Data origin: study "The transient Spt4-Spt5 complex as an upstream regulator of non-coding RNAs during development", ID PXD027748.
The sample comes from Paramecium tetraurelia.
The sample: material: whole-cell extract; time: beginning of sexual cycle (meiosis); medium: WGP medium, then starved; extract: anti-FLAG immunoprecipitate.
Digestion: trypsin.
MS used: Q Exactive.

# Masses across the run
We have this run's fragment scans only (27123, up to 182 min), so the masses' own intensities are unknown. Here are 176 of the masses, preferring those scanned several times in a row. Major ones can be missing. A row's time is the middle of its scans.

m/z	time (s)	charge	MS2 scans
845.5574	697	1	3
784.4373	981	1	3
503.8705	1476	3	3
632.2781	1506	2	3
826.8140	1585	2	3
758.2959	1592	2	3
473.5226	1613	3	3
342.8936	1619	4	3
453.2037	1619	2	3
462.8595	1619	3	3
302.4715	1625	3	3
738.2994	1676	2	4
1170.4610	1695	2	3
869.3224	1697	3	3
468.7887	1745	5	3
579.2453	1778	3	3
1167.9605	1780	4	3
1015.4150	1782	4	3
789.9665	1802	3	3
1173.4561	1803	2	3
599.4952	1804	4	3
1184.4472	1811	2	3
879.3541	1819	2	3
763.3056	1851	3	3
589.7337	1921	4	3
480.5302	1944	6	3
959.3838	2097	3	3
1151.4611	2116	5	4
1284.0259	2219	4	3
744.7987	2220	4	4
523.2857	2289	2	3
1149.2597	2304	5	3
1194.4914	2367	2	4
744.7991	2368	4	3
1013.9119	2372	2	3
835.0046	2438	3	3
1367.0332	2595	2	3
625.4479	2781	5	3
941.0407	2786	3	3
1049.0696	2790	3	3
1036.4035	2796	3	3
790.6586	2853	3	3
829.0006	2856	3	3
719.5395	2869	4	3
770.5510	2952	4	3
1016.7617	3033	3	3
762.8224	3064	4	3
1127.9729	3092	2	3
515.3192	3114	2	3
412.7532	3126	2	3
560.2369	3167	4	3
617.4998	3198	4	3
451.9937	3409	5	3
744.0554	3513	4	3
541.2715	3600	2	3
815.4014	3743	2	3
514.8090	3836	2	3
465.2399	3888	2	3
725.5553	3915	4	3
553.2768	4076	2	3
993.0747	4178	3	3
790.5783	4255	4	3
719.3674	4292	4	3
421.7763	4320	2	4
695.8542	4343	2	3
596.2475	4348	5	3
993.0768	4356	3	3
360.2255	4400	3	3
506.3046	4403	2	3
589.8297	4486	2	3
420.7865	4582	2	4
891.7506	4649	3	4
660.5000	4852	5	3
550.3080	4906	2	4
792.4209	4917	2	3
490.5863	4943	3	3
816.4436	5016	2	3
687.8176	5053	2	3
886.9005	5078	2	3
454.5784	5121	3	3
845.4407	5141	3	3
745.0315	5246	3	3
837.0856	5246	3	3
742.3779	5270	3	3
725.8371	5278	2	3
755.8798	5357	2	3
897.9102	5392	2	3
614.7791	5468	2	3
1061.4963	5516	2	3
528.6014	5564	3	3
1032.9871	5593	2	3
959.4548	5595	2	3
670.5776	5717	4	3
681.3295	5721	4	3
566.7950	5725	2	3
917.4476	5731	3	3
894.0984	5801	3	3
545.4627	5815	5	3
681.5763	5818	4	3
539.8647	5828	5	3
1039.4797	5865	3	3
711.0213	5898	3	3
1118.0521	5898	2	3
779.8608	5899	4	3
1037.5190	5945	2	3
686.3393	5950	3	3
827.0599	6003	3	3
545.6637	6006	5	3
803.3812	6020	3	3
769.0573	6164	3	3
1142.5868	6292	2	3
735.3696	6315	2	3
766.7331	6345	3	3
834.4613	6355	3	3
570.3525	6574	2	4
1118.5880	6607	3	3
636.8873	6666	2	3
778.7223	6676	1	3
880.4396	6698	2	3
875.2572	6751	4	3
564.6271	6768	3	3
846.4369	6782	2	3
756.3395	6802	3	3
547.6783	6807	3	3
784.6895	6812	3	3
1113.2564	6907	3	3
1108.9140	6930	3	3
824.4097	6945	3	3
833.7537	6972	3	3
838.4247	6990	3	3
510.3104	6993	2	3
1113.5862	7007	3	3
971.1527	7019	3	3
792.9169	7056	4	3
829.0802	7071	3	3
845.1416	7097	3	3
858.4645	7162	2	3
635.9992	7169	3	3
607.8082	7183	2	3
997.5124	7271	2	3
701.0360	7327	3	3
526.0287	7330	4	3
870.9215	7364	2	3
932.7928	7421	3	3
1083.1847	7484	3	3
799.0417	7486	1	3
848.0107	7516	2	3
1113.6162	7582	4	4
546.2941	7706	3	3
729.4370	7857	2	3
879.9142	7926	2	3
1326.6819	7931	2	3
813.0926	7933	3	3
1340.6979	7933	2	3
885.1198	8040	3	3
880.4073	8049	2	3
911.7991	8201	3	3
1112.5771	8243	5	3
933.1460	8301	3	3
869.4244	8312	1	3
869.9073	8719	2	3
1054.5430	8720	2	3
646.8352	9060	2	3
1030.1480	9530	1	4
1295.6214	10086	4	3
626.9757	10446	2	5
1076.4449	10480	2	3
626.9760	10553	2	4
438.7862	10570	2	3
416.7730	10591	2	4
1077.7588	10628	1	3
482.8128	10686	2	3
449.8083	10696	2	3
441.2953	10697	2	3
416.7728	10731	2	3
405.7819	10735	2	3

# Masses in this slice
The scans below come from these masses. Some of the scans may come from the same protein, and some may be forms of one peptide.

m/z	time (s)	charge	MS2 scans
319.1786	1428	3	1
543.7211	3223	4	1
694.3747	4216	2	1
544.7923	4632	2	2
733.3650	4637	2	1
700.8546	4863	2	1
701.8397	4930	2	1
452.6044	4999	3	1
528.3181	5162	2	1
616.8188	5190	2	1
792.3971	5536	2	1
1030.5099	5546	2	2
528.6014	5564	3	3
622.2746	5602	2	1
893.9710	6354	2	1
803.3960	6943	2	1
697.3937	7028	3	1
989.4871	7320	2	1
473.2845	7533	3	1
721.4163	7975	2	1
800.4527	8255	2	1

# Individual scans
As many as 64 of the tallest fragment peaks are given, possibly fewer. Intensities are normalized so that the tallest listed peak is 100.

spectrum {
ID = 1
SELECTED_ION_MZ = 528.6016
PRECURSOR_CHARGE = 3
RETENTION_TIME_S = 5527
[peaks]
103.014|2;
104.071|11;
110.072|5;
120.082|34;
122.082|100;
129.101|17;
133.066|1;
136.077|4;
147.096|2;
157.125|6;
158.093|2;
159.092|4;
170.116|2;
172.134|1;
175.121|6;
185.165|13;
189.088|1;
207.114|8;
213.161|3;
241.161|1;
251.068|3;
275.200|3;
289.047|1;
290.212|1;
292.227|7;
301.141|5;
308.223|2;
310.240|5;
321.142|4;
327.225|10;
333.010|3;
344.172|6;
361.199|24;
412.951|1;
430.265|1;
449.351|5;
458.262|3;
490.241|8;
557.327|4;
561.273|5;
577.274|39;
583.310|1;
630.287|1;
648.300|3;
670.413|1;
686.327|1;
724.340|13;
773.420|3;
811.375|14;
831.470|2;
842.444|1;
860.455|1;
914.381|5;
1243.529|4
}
Fragment ions: {"imm F": 120.082, "y1-NH3": 158.093, "imm W": 159.092, "y1": 175.121, "a2": 185.165, "b2": 213.161, "y2-NH3": 344.172, "y2": 361.199, "internal IKTD": 458.262, "y3": 490.241, "b5": 557.327, "y4": 577.274, "b6": 670.413, "y11^2": 686.327, "y5": 724.340, "b7": 773.420, "y6": 811.375, "b8-H2O": 842.444, "b8": 860.455, "y7": 914.381, "y10": 1243.529}
Leading candidate: VIKTDLCSFSEWR
Certainty: 99%
Alternative assignments: none found

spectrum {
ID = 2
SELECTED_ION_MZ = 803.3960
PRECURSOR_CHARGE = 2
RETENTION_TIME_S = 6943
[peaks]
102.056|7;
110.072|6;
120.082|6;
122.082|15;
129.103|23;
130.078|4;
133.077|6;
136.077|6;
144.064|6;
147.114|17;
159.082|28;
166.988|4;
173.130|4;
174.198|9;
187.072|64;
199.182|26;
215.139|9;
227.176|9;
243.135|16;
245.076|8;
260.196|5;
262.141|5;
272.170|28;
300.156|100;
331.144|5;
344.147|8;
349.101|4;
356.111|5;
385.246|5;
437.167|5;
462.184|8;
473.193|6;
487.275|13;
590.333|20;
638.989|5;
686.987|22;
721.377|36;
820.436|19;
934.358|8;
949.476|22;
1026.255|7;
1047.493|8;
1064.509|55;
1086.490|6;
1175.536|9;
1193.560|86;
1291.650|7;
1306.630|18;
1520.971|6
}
Fragment ions: {"imm E": 102.056, "y1-H2O": 129.103, "y1": 147.114, "b2": 187.072, "internal LI-CO": 199.182, "internal EL-CO": 215.139, "internal LI": 227.176, "internal EL": 243.135, "internal ED": 245.076, "y2": 260.196, "b3": 300.156, "internal CNL": 331.144, "internal DEV": 344.147, "internal MCN": 349.101, "internal MCNL": 462.184, "y5": 590.333, "y6": 721.377, "y7": 820.436, "y8": 949.476, "y9-NH3": 1047.493, "y9": 1064.509, "y10-H2O": 1175.536, "y10": 1193.560, "y11": 1306.630}
Leading candidate: GELIEDEVMCNLIK
Certainty: 99%
Alternative assignments: none found

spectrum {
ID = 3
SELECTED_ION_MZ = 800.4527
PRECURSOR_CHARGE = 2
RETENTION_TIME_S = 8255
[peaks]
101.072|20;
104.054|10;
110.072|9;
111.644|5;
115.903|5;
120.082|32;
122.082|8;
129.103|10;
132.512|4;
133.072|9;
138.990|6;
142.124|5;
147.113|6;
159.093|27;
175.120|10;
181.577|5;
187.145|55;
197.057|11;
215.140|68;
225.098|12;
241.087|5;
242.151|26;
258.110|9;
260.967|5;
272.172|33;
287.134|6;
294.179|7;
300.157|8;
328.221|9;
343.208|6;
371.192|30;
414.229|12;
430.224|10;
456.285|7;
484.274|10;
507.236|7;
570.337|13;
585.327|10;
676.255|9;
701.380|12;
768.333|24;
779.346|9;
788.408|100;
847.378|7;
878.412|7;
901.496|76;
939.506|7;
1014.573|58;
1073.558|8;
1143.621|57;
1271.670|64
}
Fragment ions: {"imm Q": 101.072, "imm M": 104.054, "y1": 175.120, "a2": 187.145, "b2": 215.140, "internal IQ": 242.151, "internal QE": 258.110, "y2": 272.172, "b3": 328.221, "y3": 343.208, "internal IQE": 371.192, "b4": 456.285, "internal LIQE": 484.274, "y5": 570.337, "b5": 585.327, "y6": 701.380, "y7": 788.408, "y8": 901.496, "y9": 1014.573, "b10": 1143.621, "y11": 1271.670}
Leading candidate: TLIQELISMNIAPR with an M+1 precursor
Certainty: 99%
Alternative assignments: none found

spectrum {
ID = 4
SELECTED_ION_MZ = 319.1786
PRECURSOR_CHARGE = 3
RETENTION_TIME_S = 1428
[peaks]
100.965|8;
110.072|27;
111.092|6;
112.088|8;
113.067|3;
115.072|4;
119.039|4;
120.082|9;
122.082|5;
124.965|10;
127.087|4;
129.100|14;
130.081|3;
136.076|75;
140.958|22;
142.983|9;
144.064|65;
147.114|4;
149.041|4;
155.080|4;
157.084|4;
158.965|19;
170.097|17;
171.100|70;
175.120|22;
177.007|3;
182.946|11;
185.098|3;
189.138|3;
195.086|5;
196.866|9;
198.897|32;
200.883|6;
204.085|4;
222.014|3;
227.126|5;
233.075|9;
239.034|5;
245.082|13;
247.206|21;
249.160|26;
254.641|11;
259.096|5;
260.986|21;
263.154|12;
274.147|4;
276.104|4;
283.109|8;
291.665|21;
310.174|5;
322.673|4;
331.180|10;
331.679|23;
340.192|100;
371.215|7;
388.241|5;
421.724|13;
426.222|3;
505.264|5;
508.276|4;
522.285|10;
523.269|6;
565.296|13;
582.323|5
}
Fragment ions: {"imm H": 110.072, "imm R-NH3": 112.088, "internal PG-CO": 127.087, "imm Y": 136.076, "internal PG": 155.080, "y1": 175.120, "internal GH": 195.086, "a2": 249.160, "y4-NH3^2": 254.641, "y4^2": 263.154, "y5^2": 291.665, "y6-NH3^2": 331.679, "y6^2": 340.192, "y3-NH3": 371.215, "y3": 388.241, "y7^2": 421.724, "internal PGHGR": 505.264, "y4-NH3": 508.276, "y5-NH3": 565.296, "y5": 582.323}
Leading candidate: IYPGHGRR
Certainty: 99%
Alternative assignments: none found

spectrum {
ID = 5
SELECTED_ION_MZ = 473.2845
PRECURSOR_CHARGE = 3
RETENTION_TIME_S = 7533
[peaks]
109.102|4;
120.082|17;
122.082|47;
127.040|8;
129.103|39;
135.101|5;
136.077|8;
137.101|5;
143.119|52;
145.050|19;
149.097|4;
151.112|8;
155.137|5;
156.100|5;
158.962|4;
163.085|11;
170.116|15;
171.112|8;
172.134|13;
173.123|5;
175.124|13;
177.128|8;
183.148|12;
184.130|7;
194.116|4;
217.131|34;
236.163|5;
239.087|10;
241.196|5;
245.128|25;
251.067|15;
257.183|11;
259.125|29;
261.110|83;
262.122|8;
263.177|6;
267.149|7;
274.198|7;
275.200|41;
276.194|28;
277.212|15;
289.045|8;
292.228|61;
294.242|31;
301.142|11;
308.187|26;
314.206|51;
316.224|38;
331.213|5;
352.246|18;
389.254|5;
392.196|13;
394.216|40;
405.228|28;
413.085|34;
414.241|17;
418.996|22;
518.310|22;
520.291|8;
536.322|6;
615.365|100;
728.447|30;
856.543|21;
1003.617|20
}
Fragment ions: {"imm F": 120.082, "a2": 143.119, "b2": 171.112, "y5^2": 308.187, "internal FKL": 389.254, "internal PFF": 392.196, "y3": 405.228, "y4": 518.310, "internal PFFK": 520.291, "internal FFKL": 536.322, "y5": 615.365, "y6": 728.447, "y7": 856.543, "y8": 1003.617}
Leading candidate: GLPFFKLPIMVR
Certainty: 99%
Alternative assignments: none found

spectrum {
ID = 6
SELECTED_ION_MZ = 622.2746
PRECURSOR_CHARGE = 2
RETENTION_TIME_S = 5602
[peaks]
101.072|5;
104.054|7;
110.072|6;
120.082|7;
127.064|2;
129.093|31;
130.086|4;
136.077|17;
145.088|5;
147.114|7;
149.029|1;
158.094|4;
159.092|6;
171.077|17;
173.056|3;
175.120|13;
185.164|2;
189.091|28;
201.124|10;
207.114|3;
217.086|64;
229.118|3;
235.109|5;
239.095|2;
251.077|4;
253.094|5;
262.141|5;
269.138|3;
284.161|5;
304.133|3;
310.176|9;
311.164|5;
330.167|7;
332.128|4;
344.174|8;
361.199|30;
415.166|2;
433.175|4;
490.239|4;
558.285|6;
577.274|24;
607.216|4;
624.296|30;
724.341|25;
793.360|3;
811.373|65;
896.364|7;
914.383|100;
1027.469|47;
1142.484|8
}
Relative to scan 1, the neutral mass is about 340.25 Da lighter. Recurring here: that scan's y1, y2, y3, y4, y5, y6 and y7. Moved by the same mass: that scan's b6 to 330.167 (b3 here), b7 to 433.175 (b4 here).
Fragment ions: {"imm F": 120.082, "y1-NH3": 158.094, "imm W": 159.092, "y1": 175.120, "internal DL-CO": 201.124, "internal SF-CO": 207.114, "internal DL": 229.118, "internal SF": 235.109, "internal LCS": 304.133, "b3": 330.167, "internal DLC": 332.128, "y2-NH3": 344.174, "y2": 361.199, "b4-H2O": 415.166, "b4": 433.175, "y3": 490.239, "y4": 577.274, "y5": 724.341, "y6-H2O": 793.360, "y6": 811.373, "y7": 914.383, "y8": 1027.469, "y9": 1142.484}
Leading candidate: TDLCSFSEWR
Certainty: 99%
Alternative assignments: none found

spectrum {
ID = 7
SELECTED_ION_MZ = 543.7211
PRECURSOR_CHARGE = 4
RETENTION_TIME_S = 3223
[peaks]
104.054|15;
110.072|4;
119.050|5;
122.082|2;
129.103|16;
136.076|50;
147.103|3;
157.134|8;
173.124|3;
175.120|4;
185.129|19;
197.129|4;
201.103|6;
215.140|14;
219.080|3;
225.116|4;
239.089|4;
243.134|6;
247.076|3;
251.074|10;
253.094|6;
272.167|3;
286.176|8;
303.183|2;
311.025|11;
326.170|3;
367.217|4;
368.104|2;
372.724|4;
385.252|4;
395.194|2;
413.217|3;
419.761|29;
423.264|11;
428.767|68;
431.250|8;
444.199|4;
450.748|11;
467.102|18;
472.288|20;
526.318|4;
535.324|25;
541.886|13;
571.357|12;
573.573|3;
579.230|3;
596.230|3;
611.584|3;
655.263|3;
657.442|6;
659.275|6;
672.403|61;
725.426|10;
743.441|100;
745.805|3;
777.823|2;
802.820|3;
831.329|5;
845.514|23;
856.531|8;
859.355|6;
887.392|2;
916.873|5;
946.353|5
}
Fragment ions: no ion series assigned
Leading candidate: unidentified

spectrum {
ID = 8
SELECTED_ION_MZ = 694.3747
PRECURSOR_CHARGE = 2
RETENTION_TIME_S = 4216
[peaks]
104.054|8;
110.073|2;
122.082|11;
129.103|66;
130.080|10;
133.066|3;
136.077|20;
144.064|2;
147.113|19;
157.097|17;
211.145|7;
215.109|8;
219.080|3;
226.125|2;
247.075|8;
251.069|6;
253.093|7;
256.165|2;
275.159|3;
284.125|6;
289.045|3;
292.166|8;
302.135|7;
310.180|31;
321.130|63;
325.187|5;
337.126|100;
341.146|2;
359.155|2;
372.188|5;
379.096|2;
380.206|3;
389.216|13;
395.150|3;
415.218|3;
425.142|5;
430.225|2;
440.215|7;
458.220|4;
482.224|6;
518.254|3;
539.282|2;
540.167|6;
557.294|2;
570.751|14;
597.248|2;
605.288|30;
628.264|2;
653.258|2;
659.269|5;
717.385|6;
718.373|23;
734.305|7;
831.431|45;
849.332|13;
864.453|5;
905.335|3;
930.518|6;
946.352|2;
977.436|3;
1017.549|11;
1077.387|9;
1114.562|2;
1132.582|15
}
Fragment ions: {"a2": 129.103, "y1": 147.113, "b2": 157.097, "b3": 256.165, "internal VDS-H2O": 284.125, "internal VDS": 302.135, "y3-NH3": 372.188, "y3": 389.216, "internal DSVL": 415.218, "b5-H2O": 440.215, "b5": 458.220, "y4": 518.254, "b6-H2O": 539.282, "b6": 557.294, "y5": 605.288, "y6": 718.373, "y8": 930.518, "y9": 1017.549, "y10-H2O": 1114.562, "y10": 1132.582}
Leading candidate: GVVDSVLISENQK
Certainty: 99%
Alternative assignments: none found

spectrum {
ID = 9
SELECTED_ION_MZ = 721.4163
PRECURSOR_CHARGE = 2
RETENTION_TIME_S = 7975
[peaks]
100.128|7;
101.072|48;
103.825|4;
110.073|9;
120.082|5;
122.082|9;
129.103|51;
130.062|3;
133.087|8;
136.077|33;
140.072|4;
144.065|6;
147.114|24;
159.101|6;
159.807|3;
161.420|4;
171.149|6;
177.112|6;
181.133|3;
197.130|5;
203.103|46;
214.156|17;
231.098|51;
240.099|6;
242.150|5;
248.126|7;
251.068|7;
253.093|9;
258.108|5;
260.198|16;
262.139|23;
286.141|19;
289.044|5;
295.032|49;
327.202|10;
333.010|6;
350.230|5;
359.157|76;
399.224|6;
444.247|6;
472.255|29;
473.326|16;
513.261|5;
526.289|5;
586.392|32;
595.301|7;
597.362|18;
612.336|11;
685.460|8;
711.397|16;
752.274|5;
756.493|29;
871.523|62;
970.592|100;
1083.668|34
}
Fragment ions: {"imm Q": 101.072, "y1-H2O": 129.103, "y1": 147.114, "a2": 203.103, "internal QI-CO": 214.156, "b2": 231.098, "internal EQ-H2O": 240.099, "internal QI": 242.150, "internal EQ": 258.108, "y2": 260.198, "internal VDA": 286.141, "internal VLN": 327.202, "b3": 359.157, "internal IVDA": 399.224, "y5": 586.392, "y11-H2O^2": 597.362, "y6": 685.460, "y7": 756.493, "y8": 871.523, "y9": 970.592, "y10": 1083.668}
Leading candidate: TEQIVDAVLNVIK
Certainty: 98%
Alternative assignments: none found

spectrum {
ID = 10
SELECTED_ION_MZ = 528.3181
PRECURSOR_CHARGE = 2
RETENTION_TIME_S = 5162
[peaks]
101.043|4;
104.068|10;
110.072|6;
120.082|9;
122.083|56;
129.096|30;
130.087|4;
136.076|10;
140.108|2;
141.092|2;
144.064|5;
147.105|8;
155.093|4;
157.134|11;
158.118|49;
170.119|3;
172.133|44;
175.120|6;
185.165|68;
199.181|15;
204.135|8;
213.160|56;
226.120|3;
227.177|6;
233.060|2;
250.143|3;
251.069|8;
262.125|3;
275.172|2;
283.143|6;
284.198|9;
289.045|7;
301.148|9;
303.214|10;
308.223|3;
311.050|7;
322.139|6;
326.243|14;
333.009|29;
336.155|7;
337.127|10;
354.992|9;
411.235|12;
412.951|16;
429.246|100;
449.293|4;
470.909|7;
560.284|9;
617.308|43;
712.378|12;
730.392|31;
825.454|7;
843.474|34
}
Fragment ions: {"y1-NH3": 130.087, "a2": 185.165, "internal LL-CO": 199.181, "y2": 204.135, "b2": 213.160, "internal PGA": 226.120, "internal LL": 227.177, "y3": 275.172, "internal LLG": 284.198, "b3": 326.243, "y5": 429.246, "y6": 560.284, "y7": 617.308, "y8": 730.392, "y9": 843.474}
Leading candidate: IVLLGMPGAGK
Certainty: 99%
Alternative assignments: none found

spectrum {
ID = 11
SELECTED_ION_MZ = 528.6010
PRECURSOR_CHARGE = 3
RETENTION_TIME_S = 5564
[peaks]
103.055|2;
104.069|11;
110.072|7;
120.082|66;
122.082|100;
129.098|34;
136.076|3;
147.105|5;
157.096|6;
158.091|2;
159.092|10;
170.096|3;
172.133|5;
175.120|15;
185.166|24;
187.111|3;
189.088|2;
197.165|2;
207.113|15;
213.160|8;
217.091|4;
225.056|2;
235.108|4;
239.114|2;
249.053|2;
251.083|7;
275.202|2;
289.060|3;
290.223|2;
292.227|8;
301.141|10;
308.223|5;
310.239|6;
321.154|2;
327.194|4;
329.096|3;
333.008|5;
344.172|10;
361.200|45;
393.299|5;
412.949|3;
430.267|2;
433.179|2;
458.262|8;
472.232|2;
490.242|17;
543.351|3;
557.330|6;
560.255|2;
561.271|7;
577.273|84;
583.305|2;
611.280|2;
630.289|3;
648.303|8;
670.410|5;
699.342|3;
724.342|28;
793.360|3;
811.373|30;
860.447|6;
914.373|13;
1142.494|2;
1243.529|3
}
The same precursor as scan 1. Recurring here: scan 1's y1, y2, y3, y4, y5, y6, y7 and y10.
Fragment ions: {"imm F": 120.082, "y1-NH3": 158.091, "imm W": 159.092, "y1": 175.120, "a2": 185.166, "internal SF-CO": 207.113, "b2": 213.160, "internal SF": 235.108, "b6-NH3^2": 327.194, "y2-NH3": 344.172, "y2": 361.200, "internal IKTD": 458.262, "y3-H2O": 472.232, "y3": 490.242, "b5": 557.330, "y4-NH3": 560.255, "y4": 577.273, "b6": 670.410, "y5": 724.342, "y6-H2O": 793.360, "y6": 811.373, "b8": 860.447, "y7": 914.373, "y9": 1142.494, "y10": 1243.529}
Leading candidate: VIKTDLCSFSEWR
Certainty: 99%
Alternative assignments: none found

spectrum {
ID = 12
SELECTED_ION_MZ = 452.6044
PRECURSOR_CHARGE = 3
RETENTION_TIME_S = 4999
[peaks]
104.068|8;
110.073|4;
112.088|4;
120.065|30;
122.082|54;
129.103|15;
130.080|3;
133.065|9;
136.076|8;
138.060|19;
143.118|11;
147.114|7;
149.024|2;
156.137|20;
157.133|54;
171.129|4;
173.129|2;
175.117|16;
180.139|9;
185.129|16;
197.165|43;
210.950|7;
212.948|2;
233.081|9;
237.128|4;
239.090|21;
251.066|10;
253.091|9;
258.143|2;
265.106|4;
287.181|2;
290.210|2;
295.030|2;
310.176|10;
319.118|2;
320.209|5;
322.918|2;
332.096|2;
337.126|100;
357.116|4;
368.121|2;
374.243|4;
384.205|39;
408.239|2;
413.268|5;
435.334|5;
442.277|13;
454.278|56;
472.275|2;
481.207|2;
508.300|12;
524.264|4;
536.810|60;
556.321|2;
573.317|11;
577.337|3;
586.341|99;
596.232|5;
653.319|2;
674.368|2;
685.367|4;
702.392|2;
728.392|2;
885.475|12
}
Fragment ions: {"imm R-NH3": 112.088, "a2": 157.133, "y1": 175.117, "b2": 185.129, "y4^2": 287.181, "y6^2": 408.239, "y8^2": 508.300, "y9^2": 536.810, "y4-NH3": 556.321, "y10-H2O^2": 577.337, "y10^2": 586.341, "y5-NH3": 685.367, "y5": 702.392, "y7-NH3": 885.475}
Leading candidate: AIVGISLEEIRR
Certainty: 99%
Alternative assignments: none found

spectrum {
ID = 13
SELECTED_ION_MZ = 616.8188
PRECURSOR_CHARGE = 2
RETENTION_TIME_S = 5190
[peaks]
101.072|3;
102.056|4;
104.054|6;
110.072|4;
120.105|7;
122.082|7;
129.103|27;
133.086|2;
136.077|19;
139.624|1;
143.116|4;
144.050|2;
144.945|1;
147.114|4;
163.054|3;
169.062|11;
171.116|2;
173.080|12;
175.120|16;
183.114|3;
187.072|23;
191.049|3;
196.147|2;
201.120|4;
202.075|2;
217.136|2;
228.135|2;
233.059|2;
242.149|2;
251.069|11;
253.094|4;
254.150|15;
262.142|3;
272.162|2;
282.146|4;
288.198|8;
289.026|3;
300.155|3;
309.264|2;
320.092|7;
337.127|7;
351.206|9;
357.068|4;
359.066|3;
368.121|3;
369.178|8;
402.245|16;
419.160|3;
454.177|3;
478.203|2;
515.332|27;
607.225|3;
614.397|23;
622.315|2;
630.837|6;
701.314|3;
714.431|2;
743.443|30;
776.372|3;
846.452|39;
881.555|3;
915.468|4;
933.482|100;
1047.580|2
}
Fragment ions: {"a1": 102.056, "internal SC-CO": 163.054, "b2-H2O": 169.062, "y1": 175.120, "b2": 187.072, "internal SC": 191.049, "internal IN": 228.135, "internal CE": 233.059, "a3": 272.162, "b3-H2O": 282.146, "b3": 300.155, "internal SCE": 320.092, "b4-H2O": 369.178, "y3": 402.245, "internal SCEV": 419.160, "y4": 515.332, "y5": 614.397, "y6": 743.443, "y7": 846.452, "y8-H2O": 915.468, "y8": 933.482}
Leading candidate: EGISCEVINLR
Certainty: 99%
Alternative assignments: none found

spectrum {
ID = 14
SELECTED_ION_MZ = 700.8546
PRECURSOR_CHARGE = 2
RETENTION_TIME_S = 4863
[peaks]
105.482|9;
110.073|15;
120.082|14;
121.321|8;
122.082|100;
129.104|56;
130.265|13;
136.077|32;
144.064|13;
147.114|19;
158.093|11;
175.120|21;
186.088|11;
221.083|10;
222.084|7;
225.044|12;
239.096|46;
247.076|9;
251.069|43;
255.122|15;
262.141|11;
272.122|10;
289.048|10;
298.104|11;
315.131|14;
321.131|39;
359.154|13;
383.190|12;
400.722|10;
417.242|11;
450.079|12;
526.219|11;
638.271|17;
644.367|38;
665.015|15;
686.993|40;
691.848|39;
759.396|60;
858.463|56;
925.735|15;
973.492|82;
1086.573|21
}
Fragment ions: {"a2": 158.093, "y1": 175.120, "b2": 186.088, "b3-NH3": 298.104, "b3": 315.131, "y3": 417.242, "b5-NH3": 526.219, "y5": 644.367, "p-H2O^2": 691.848, "y6": 759.396, "y7": 858.463, "y8": 973.492, "y9": 1086.573}
Leading candidate: QGEIDVDNIIER
Certainty: 99%
Alternative assignments: none found

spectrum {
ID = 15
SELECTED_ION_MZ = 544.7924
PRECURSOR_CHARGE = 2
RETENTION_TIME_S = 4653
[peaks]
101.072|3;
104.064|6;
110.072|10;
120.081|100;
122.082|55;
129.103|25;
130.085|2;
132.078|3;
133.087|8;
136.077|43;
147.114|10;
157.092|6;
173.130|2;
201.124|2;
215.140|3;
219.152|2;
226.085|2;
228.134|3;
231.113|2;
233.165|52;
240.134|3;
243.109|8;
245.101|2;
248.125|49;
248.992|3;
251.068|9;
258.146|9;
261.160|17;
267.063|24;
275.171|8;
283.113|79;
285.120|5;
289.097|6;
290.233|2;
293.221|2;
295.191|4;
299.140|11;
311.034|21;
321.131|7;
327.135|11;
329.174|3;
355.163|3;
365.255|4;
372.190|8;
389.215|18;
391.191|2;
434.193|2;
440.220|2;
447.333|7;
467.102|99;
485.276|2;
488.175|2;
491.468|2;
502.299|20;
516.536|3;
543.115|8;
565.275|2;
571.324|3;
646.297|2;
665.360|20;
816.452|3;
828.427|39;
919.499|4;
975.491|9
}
Fragment ions: {"imm Q": 101.072, "imm F": 120.081, "y1-H2O": 129.103, "y1-NH3": 130.085, "imm Y": 136.077, "y1": 147.114, "internal LN": 228.134, "a2": 233.165, "internal NQ": 243.109, "y2-NH3": 258.146, "b2": 261.160, "y2": 275.171, "internal YY-CO": 299.140, "internal YY": 327.135, "y3-NH3": 372.190, "y3": 389.215, "internal YYL": 440.220, "y4-NH3": 485.276, "y4": 502.299, "y5": 665.360, "y6": 828.427, "y7": 975.491}
Leading candidate: LFYYLNQK
Certainty: 99%
Alternative assignments: none found

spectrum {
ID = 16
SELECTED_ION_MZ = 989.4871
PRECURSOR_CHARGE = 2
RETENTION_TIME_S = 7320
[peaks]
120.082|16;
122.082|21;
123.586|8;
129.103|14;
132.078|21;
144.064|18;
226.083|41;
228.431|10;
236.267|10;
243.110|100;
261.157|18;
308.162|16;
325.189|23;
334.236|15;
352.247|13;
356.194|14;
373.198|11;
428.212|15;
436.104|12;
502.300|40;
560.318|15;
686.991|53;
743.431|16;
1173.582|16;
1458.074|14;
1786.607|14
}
Fragment ions: {"imm F": 120.082, "y1-H2O": 129.103, "b2-NH3": 226.083, "b2": 243.110, "y2": 261.157, "b3": 356.194, "y4": 502.300}
Leading candidate: NQLNSFTDWEQLLQNK
Certainty: 90%
Alternative assignments: none found

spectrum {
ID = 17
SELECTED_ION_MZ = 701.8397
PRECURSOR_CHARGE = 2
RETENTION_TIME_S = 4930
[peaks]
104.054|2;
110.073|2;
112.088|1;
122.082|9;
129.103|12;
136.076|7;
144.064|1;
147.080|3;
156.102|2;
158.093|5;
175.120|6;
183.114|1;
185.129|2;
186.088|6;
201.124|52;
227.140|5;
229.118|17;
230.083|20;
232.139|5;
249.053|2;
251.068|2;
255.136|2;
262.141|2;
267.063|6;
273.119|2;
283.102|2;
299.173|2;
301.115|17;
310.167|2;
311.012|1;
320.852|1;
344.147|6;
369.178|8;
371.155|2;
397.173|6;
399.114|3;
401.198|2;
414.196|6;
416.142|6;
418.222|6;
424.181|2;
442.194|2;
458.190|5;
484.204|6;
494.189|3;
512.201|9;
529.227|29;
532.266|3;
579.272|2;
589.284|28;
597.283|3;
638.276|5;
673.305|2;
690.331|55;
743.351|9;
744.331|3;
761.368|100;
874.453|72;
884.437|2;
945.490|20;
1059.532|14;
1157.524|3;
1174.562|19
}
Fragment ions: {"imm R-NH3": 112.088, "y1-NH3": 158.093, "y1": 175.120, "internal AL": 185.129, "internal NA": 186.088, "a2": 201.124, "b2": 229.118, "y2": 232.139, "internal TGN": 273.119, "internal NAL": 299.173, "internal DNA": 301.115, "b3": 344.147, "y3-NH3": 401.198, "internal IDNA": 414.196, "y3": 418.222, "b4": 458.190, "b5-NH3": 512.201, "b5": 529.227, "y4": 532.266, "y11-NH3^2": 579.272, "y5": 589.284, "y6-NH3": 673.305, "y6": 690.331, "y7-H2O": 743.351, "y7": 761.368, "y8": 874.453, "y9": 945.490, "y10": 1059.532, "y11-NH3": 1157.524, "y11": 1174.562}
Leading candidate: DIDNALATGNWGR
Certainty: 99%
Alternative assignments: none found

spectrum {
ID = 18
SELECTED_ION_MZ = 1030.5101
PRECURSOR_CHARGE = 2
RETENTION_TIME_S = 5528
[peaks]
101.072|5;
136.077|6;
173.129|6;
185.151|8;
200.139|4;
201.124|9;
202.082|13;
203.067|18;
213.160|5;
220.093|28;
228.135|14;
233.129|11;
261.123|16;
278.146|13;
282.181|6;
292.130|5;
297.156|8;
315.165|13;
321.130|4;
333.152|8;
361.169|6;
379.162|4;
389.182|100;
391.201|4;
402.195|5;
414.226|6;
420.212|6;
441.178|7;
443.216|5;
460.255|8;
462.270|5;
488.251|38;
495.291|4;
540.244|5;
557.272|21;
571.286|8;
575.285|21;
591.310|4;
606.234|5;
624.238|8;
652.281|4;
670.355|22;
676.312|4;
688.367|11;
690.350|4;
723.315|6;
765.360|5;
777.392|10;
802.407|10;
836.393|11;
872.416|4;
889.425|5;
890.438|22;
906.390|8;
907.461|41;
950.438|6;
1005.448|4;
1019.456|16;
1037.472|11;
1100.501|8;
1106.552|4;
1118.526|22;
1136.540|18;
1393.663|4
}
Fragment ions: no ion series assigned
Leading candidate: not identified

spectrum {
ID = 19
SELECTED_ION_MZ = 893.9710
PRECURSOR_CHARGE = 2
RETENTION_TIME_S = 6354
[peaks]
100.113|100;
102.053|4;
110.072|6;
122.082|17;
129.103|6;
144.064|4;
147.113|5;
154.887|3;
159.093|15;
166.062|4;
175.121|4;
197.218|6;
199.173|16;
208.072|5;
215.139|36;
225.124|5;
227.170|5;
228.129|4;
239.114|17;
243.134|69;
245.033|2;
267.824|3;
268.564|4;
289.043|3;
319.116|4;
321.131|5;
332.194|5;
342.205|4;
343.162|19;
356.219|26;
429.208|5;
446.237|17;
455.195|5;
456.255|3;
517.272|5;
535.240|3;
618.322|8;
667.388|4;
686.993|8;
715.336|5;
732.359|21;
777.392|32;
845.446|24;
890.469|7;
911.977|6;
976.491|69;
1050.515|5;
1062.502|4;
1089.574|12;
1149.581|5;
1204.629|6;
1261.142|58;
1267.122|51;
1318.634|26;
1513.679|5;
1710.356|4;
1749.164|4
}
Fragment ions: {"a1": 102.053, "y1-H2O": 129.103, "y1": 147.113, "a2": 215.139, "b2-H2O": 225.124, "b2": 243.134, "y3": 332.194, "internal IID": 342.205, "internal IDN": 343.162, "b3": 356.219, "y4-NH3": 429.208, "y4": 446.237, "y5": 517.272, "y6": 618.322, "y7-NH3": 715.336, "y7": 732.359, "y8": 845.446, "y9": 976.491, "y10": 1089.574, "y12": 1318.634}
Leading candidate: ELIIDNIMLNTANGQK
Certainty: 99%
Alternative assignments: none found

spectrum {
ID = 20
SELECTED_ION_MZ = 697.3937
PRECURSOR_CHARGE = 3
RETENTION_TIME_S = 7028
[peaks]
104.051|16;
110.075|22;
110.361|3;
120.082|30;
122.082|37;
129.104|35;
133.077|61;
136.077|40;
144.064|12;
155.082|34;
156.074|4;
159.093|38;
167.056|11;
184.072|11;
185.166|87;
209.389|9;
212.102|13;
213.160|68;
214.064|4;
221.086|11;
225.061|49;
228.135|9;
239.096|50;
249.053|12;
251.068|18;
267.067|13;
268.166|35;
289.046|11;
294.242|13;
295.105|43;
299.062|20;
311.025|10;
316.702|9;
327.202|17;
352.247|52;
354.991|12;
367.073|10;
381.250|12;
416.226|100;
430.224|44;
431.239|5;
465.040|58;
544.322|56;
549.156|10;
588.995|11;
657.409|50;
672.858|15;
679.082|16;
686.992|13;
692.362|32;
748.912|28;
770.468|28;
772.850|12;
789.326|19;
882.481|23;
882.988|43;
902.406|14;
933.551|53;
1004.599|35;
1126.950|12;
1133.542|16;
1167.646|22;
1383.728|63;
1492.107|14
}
Fragment ions: {"imm Y": 136.077, "a2": 185.166, "b2": 213.160, "internal PGL": 268.166, "b3": 327.202, "internal PGLL": 381.250, "y4": 416.226, "y5": 544.322, "y6": 657.409, "y12^2": 692.362, "y13^2": 748.912, "y16^2": 882.481, "y16^2 isotope": 882.988, "y8": 933.551, "y9": 1004.599, "y10": 1167.646, "y12": 1383.728}
Leading candidate: IVNPGLLSEYAYLLKPSGR
Certainty: 99%
Alternative assignments: none found

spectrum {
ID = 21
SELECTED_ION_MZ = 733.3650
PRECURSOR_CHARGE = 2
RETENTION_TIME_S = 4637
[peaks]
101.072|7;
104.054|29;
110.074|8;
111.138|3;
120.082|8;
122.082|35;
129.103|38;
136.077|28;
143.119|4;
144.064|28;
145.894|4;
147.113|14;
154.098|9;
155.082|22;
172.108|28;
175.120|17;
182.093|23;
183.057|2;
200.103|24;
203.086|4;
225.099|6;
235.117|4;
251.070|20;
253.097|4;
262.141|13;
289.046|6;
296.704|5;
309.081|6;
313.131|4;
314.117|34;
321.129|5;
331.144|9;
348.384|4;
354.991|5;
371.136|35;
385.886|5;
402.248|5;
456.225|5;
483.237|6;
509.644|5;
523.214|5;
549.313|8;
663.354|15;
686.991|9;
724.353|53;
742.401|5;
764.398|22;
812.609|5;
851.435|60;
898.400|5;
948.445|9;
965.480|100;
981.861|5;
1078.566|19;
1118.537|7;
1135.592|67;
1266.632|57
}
Fragment ions: {"a1": 101.072, "imm M": 104.054, "imm F": 120.082, "a2": 172.108, "y1": 175.120, "b2-H2O": 182.093, "b2": 200.103, "internal AM": 203.086, "b3-H2O": 313.131, "b3-NH3": 314.117, "b3": 331.144, "b4-NH3": 371.136, "y3": 402.248, "y8^2": 483.237, "y4": 549.313, "y5": 663.354, "p-H2O^2": 724.353, "y6": 764.398, "y7": 851.435, "y8-NH3": 948.445, "y8": 965.480, "y9": 1078.566, "y10-NH3": 1118.537, "y10": 1135.592, "y11": 1266.632}
Leading candidate: QAMGLNSTNFNIR
Certainty: 99%
Alternative assignments: none found

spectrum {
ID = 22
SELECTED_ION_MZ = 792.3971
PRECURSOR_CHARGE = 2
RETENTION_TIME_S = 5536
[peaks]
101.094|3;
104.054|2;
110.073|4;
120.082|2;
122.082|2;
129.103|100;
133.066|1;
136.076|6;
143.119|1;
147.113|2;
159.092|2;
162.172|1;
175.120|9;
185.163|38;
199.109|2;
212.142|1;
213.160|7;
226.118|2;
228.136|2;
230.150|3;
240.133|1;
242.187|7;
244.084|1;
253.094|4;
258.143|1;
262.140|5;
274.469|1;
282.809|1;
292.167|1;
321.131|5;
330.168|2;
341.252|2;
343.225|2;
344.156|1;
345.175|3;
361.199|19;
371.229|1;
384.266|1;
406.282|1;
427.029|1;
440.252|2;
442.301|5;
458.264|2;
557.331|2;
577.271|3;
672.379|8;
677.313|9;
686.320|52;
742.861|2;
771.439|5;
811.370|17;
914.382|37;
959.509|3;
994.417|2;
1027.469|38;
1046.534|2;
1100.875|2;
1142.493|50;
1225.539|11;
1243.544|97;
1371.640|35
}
The same neutral mass as scan 11, in a different charge state and at about the same time. The peaks in common include that scan's b5, y1, y2, y4, y6, y7, y9 and y10.
Fragment ions: {"imm F": 120.082, "imm W": 159.092, "y1": 175.120, "a2": 185.163, "b2": 213.160, "internal KT": 230.150, "internal IK": 242.187, "internal TDL": 330.168, "b3": 341.252, "internal KTD": 345.175, "y2": 361.199, "b4": 442.301, "internal IKTD": 458.264, "b5": 557.331, "y4": 577.271, "y11-H2O^2": 677.313, "y11^2": 686.320, "y12^2": 742.861, "y6": 811.370, "y7": 914.382, "y8": 1027.469, "y9": 1142.493, "y10-H2O": 1225.539, "y10": 1243.544, "y11": 1371.640}
Leading candidate: VIKTDLCSFSEWR
Certainty: 99%
Alternative assignments: none found

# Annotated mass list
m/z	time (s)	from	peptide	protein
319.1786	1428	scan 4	IYPGHGRR	Large ribosomal subunit protein eL24-related N-terminal domain-containing protein (A0CFQ8)
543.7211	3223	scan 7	not assigned	-
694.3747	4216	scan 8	GVVDSVLISENQK	DNA-directed RNA polymerase subunit beta (A0DEB3)
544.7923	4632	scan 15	LFYYLNQK	Large ribosomal subunit protein eL24-related N-terminal domain-containing protein (A0CFQ8)
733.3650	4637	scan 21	QAMGLNSTNFNIR	DNA-directed RNA polymerase subunit beta (A0DEB3)
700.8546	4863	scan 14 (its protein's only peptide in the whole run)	QGEIDVDNIIER	Serine/threonine-protein phosphatase (A0DN20) (rests on one peptide)
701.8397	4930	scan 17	DIDNALATGNWGR	DNA-directed RNA polymerase subunit beta (A0DEB3)
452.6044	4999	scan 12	AIVGISLEEIRR	Large ribosomal subunit protein eL24-related N-terminal domain-containing protein (A0CFQ8)
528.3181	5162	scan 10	IVLLGMPGAGK	Adenylate kinase active site lid domain-containing protein (A0E607)
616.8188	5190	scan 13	EGISCEVINLR	Pyruvate dehydrogenase E1 component subunit beta (A0BMJ5)
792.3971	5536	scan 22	VIKTDLCSFSEWR	Large ribosomal subunit protein eL24-related N-terminal domain-containing protein (A0CFQ8)
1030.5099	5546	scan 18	not assigned	-
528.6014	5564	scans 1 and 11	VIKTDLCSFSEWR	Large ribosomal subunit protein eL24-related N-terminal domain-containing protein (A0CFQ8)
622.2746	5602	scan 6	TDLCSFSEWR	Large ribosomal subunit protein eL24-related N-terminal domain-containing protein (A0CFQ8)
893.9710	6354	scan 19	ELIIDNIMLNTANGQK	DNA-directed RNA polymerase subunit beta (A0DEB3)
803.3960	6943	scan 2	GELIEDEVMCNLIK	Adenylate kinase active site lid domain-containing protein (A0E607)
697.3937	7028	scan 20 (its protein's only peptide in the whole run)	IVNPGLLSEYAYLLKPSGR	tRNA (guanine-N(7)-)-methyltransferase (A0D558) (rests on one peptide)
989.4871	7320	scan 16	NQLNSFTDWEQLLQNK	DNA-directed RNA polymerase subunit beta (A0DEB3)
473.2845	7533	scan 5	GLPFFKLPIMVR	DNA-directed RNA polymerase subunit beta (A0DEB3)
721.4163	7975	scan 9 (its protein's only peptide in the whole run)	TEQIVDAVLNVIK	Transketolase C-terminal domain-containing protein (A0CTB9) (rests on one peptide)
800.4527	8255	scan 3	TLIQELISMNIAPR with an M+1 precursor	DNA-directed RNA polymerase subunit beta (A0DEB3)

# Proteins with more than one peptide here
- Scans 1, 4, 6, 11, 12, 15 and 22: 5 peptides of Large ribosomal subunit protein eL24-related N-terminal domain-containing protein (GSPATT00038066001, A0CFQ8). These scans cover residues 2-22, 30-37 and 83-94 of its 162 residues.
- Scans 2 and 10: 2 peptides of Adenylate kinase active site lid domain-containing protein (GSPATT00003587001, A0E607). These scans cover residues 33-43 and 86-99 of its 245 residues.
- Scans 3, 5, 8, 16, 17, 19 and 21: 7 peptides of DNA-directed RNA polymerase subunit beta (GSPATT00016206001, A0DEB3). These scans cover residues 161-172, 463-475, 669-684, 754-766, 891-906, 921-933 and 1178-1191 of its 1203 residues.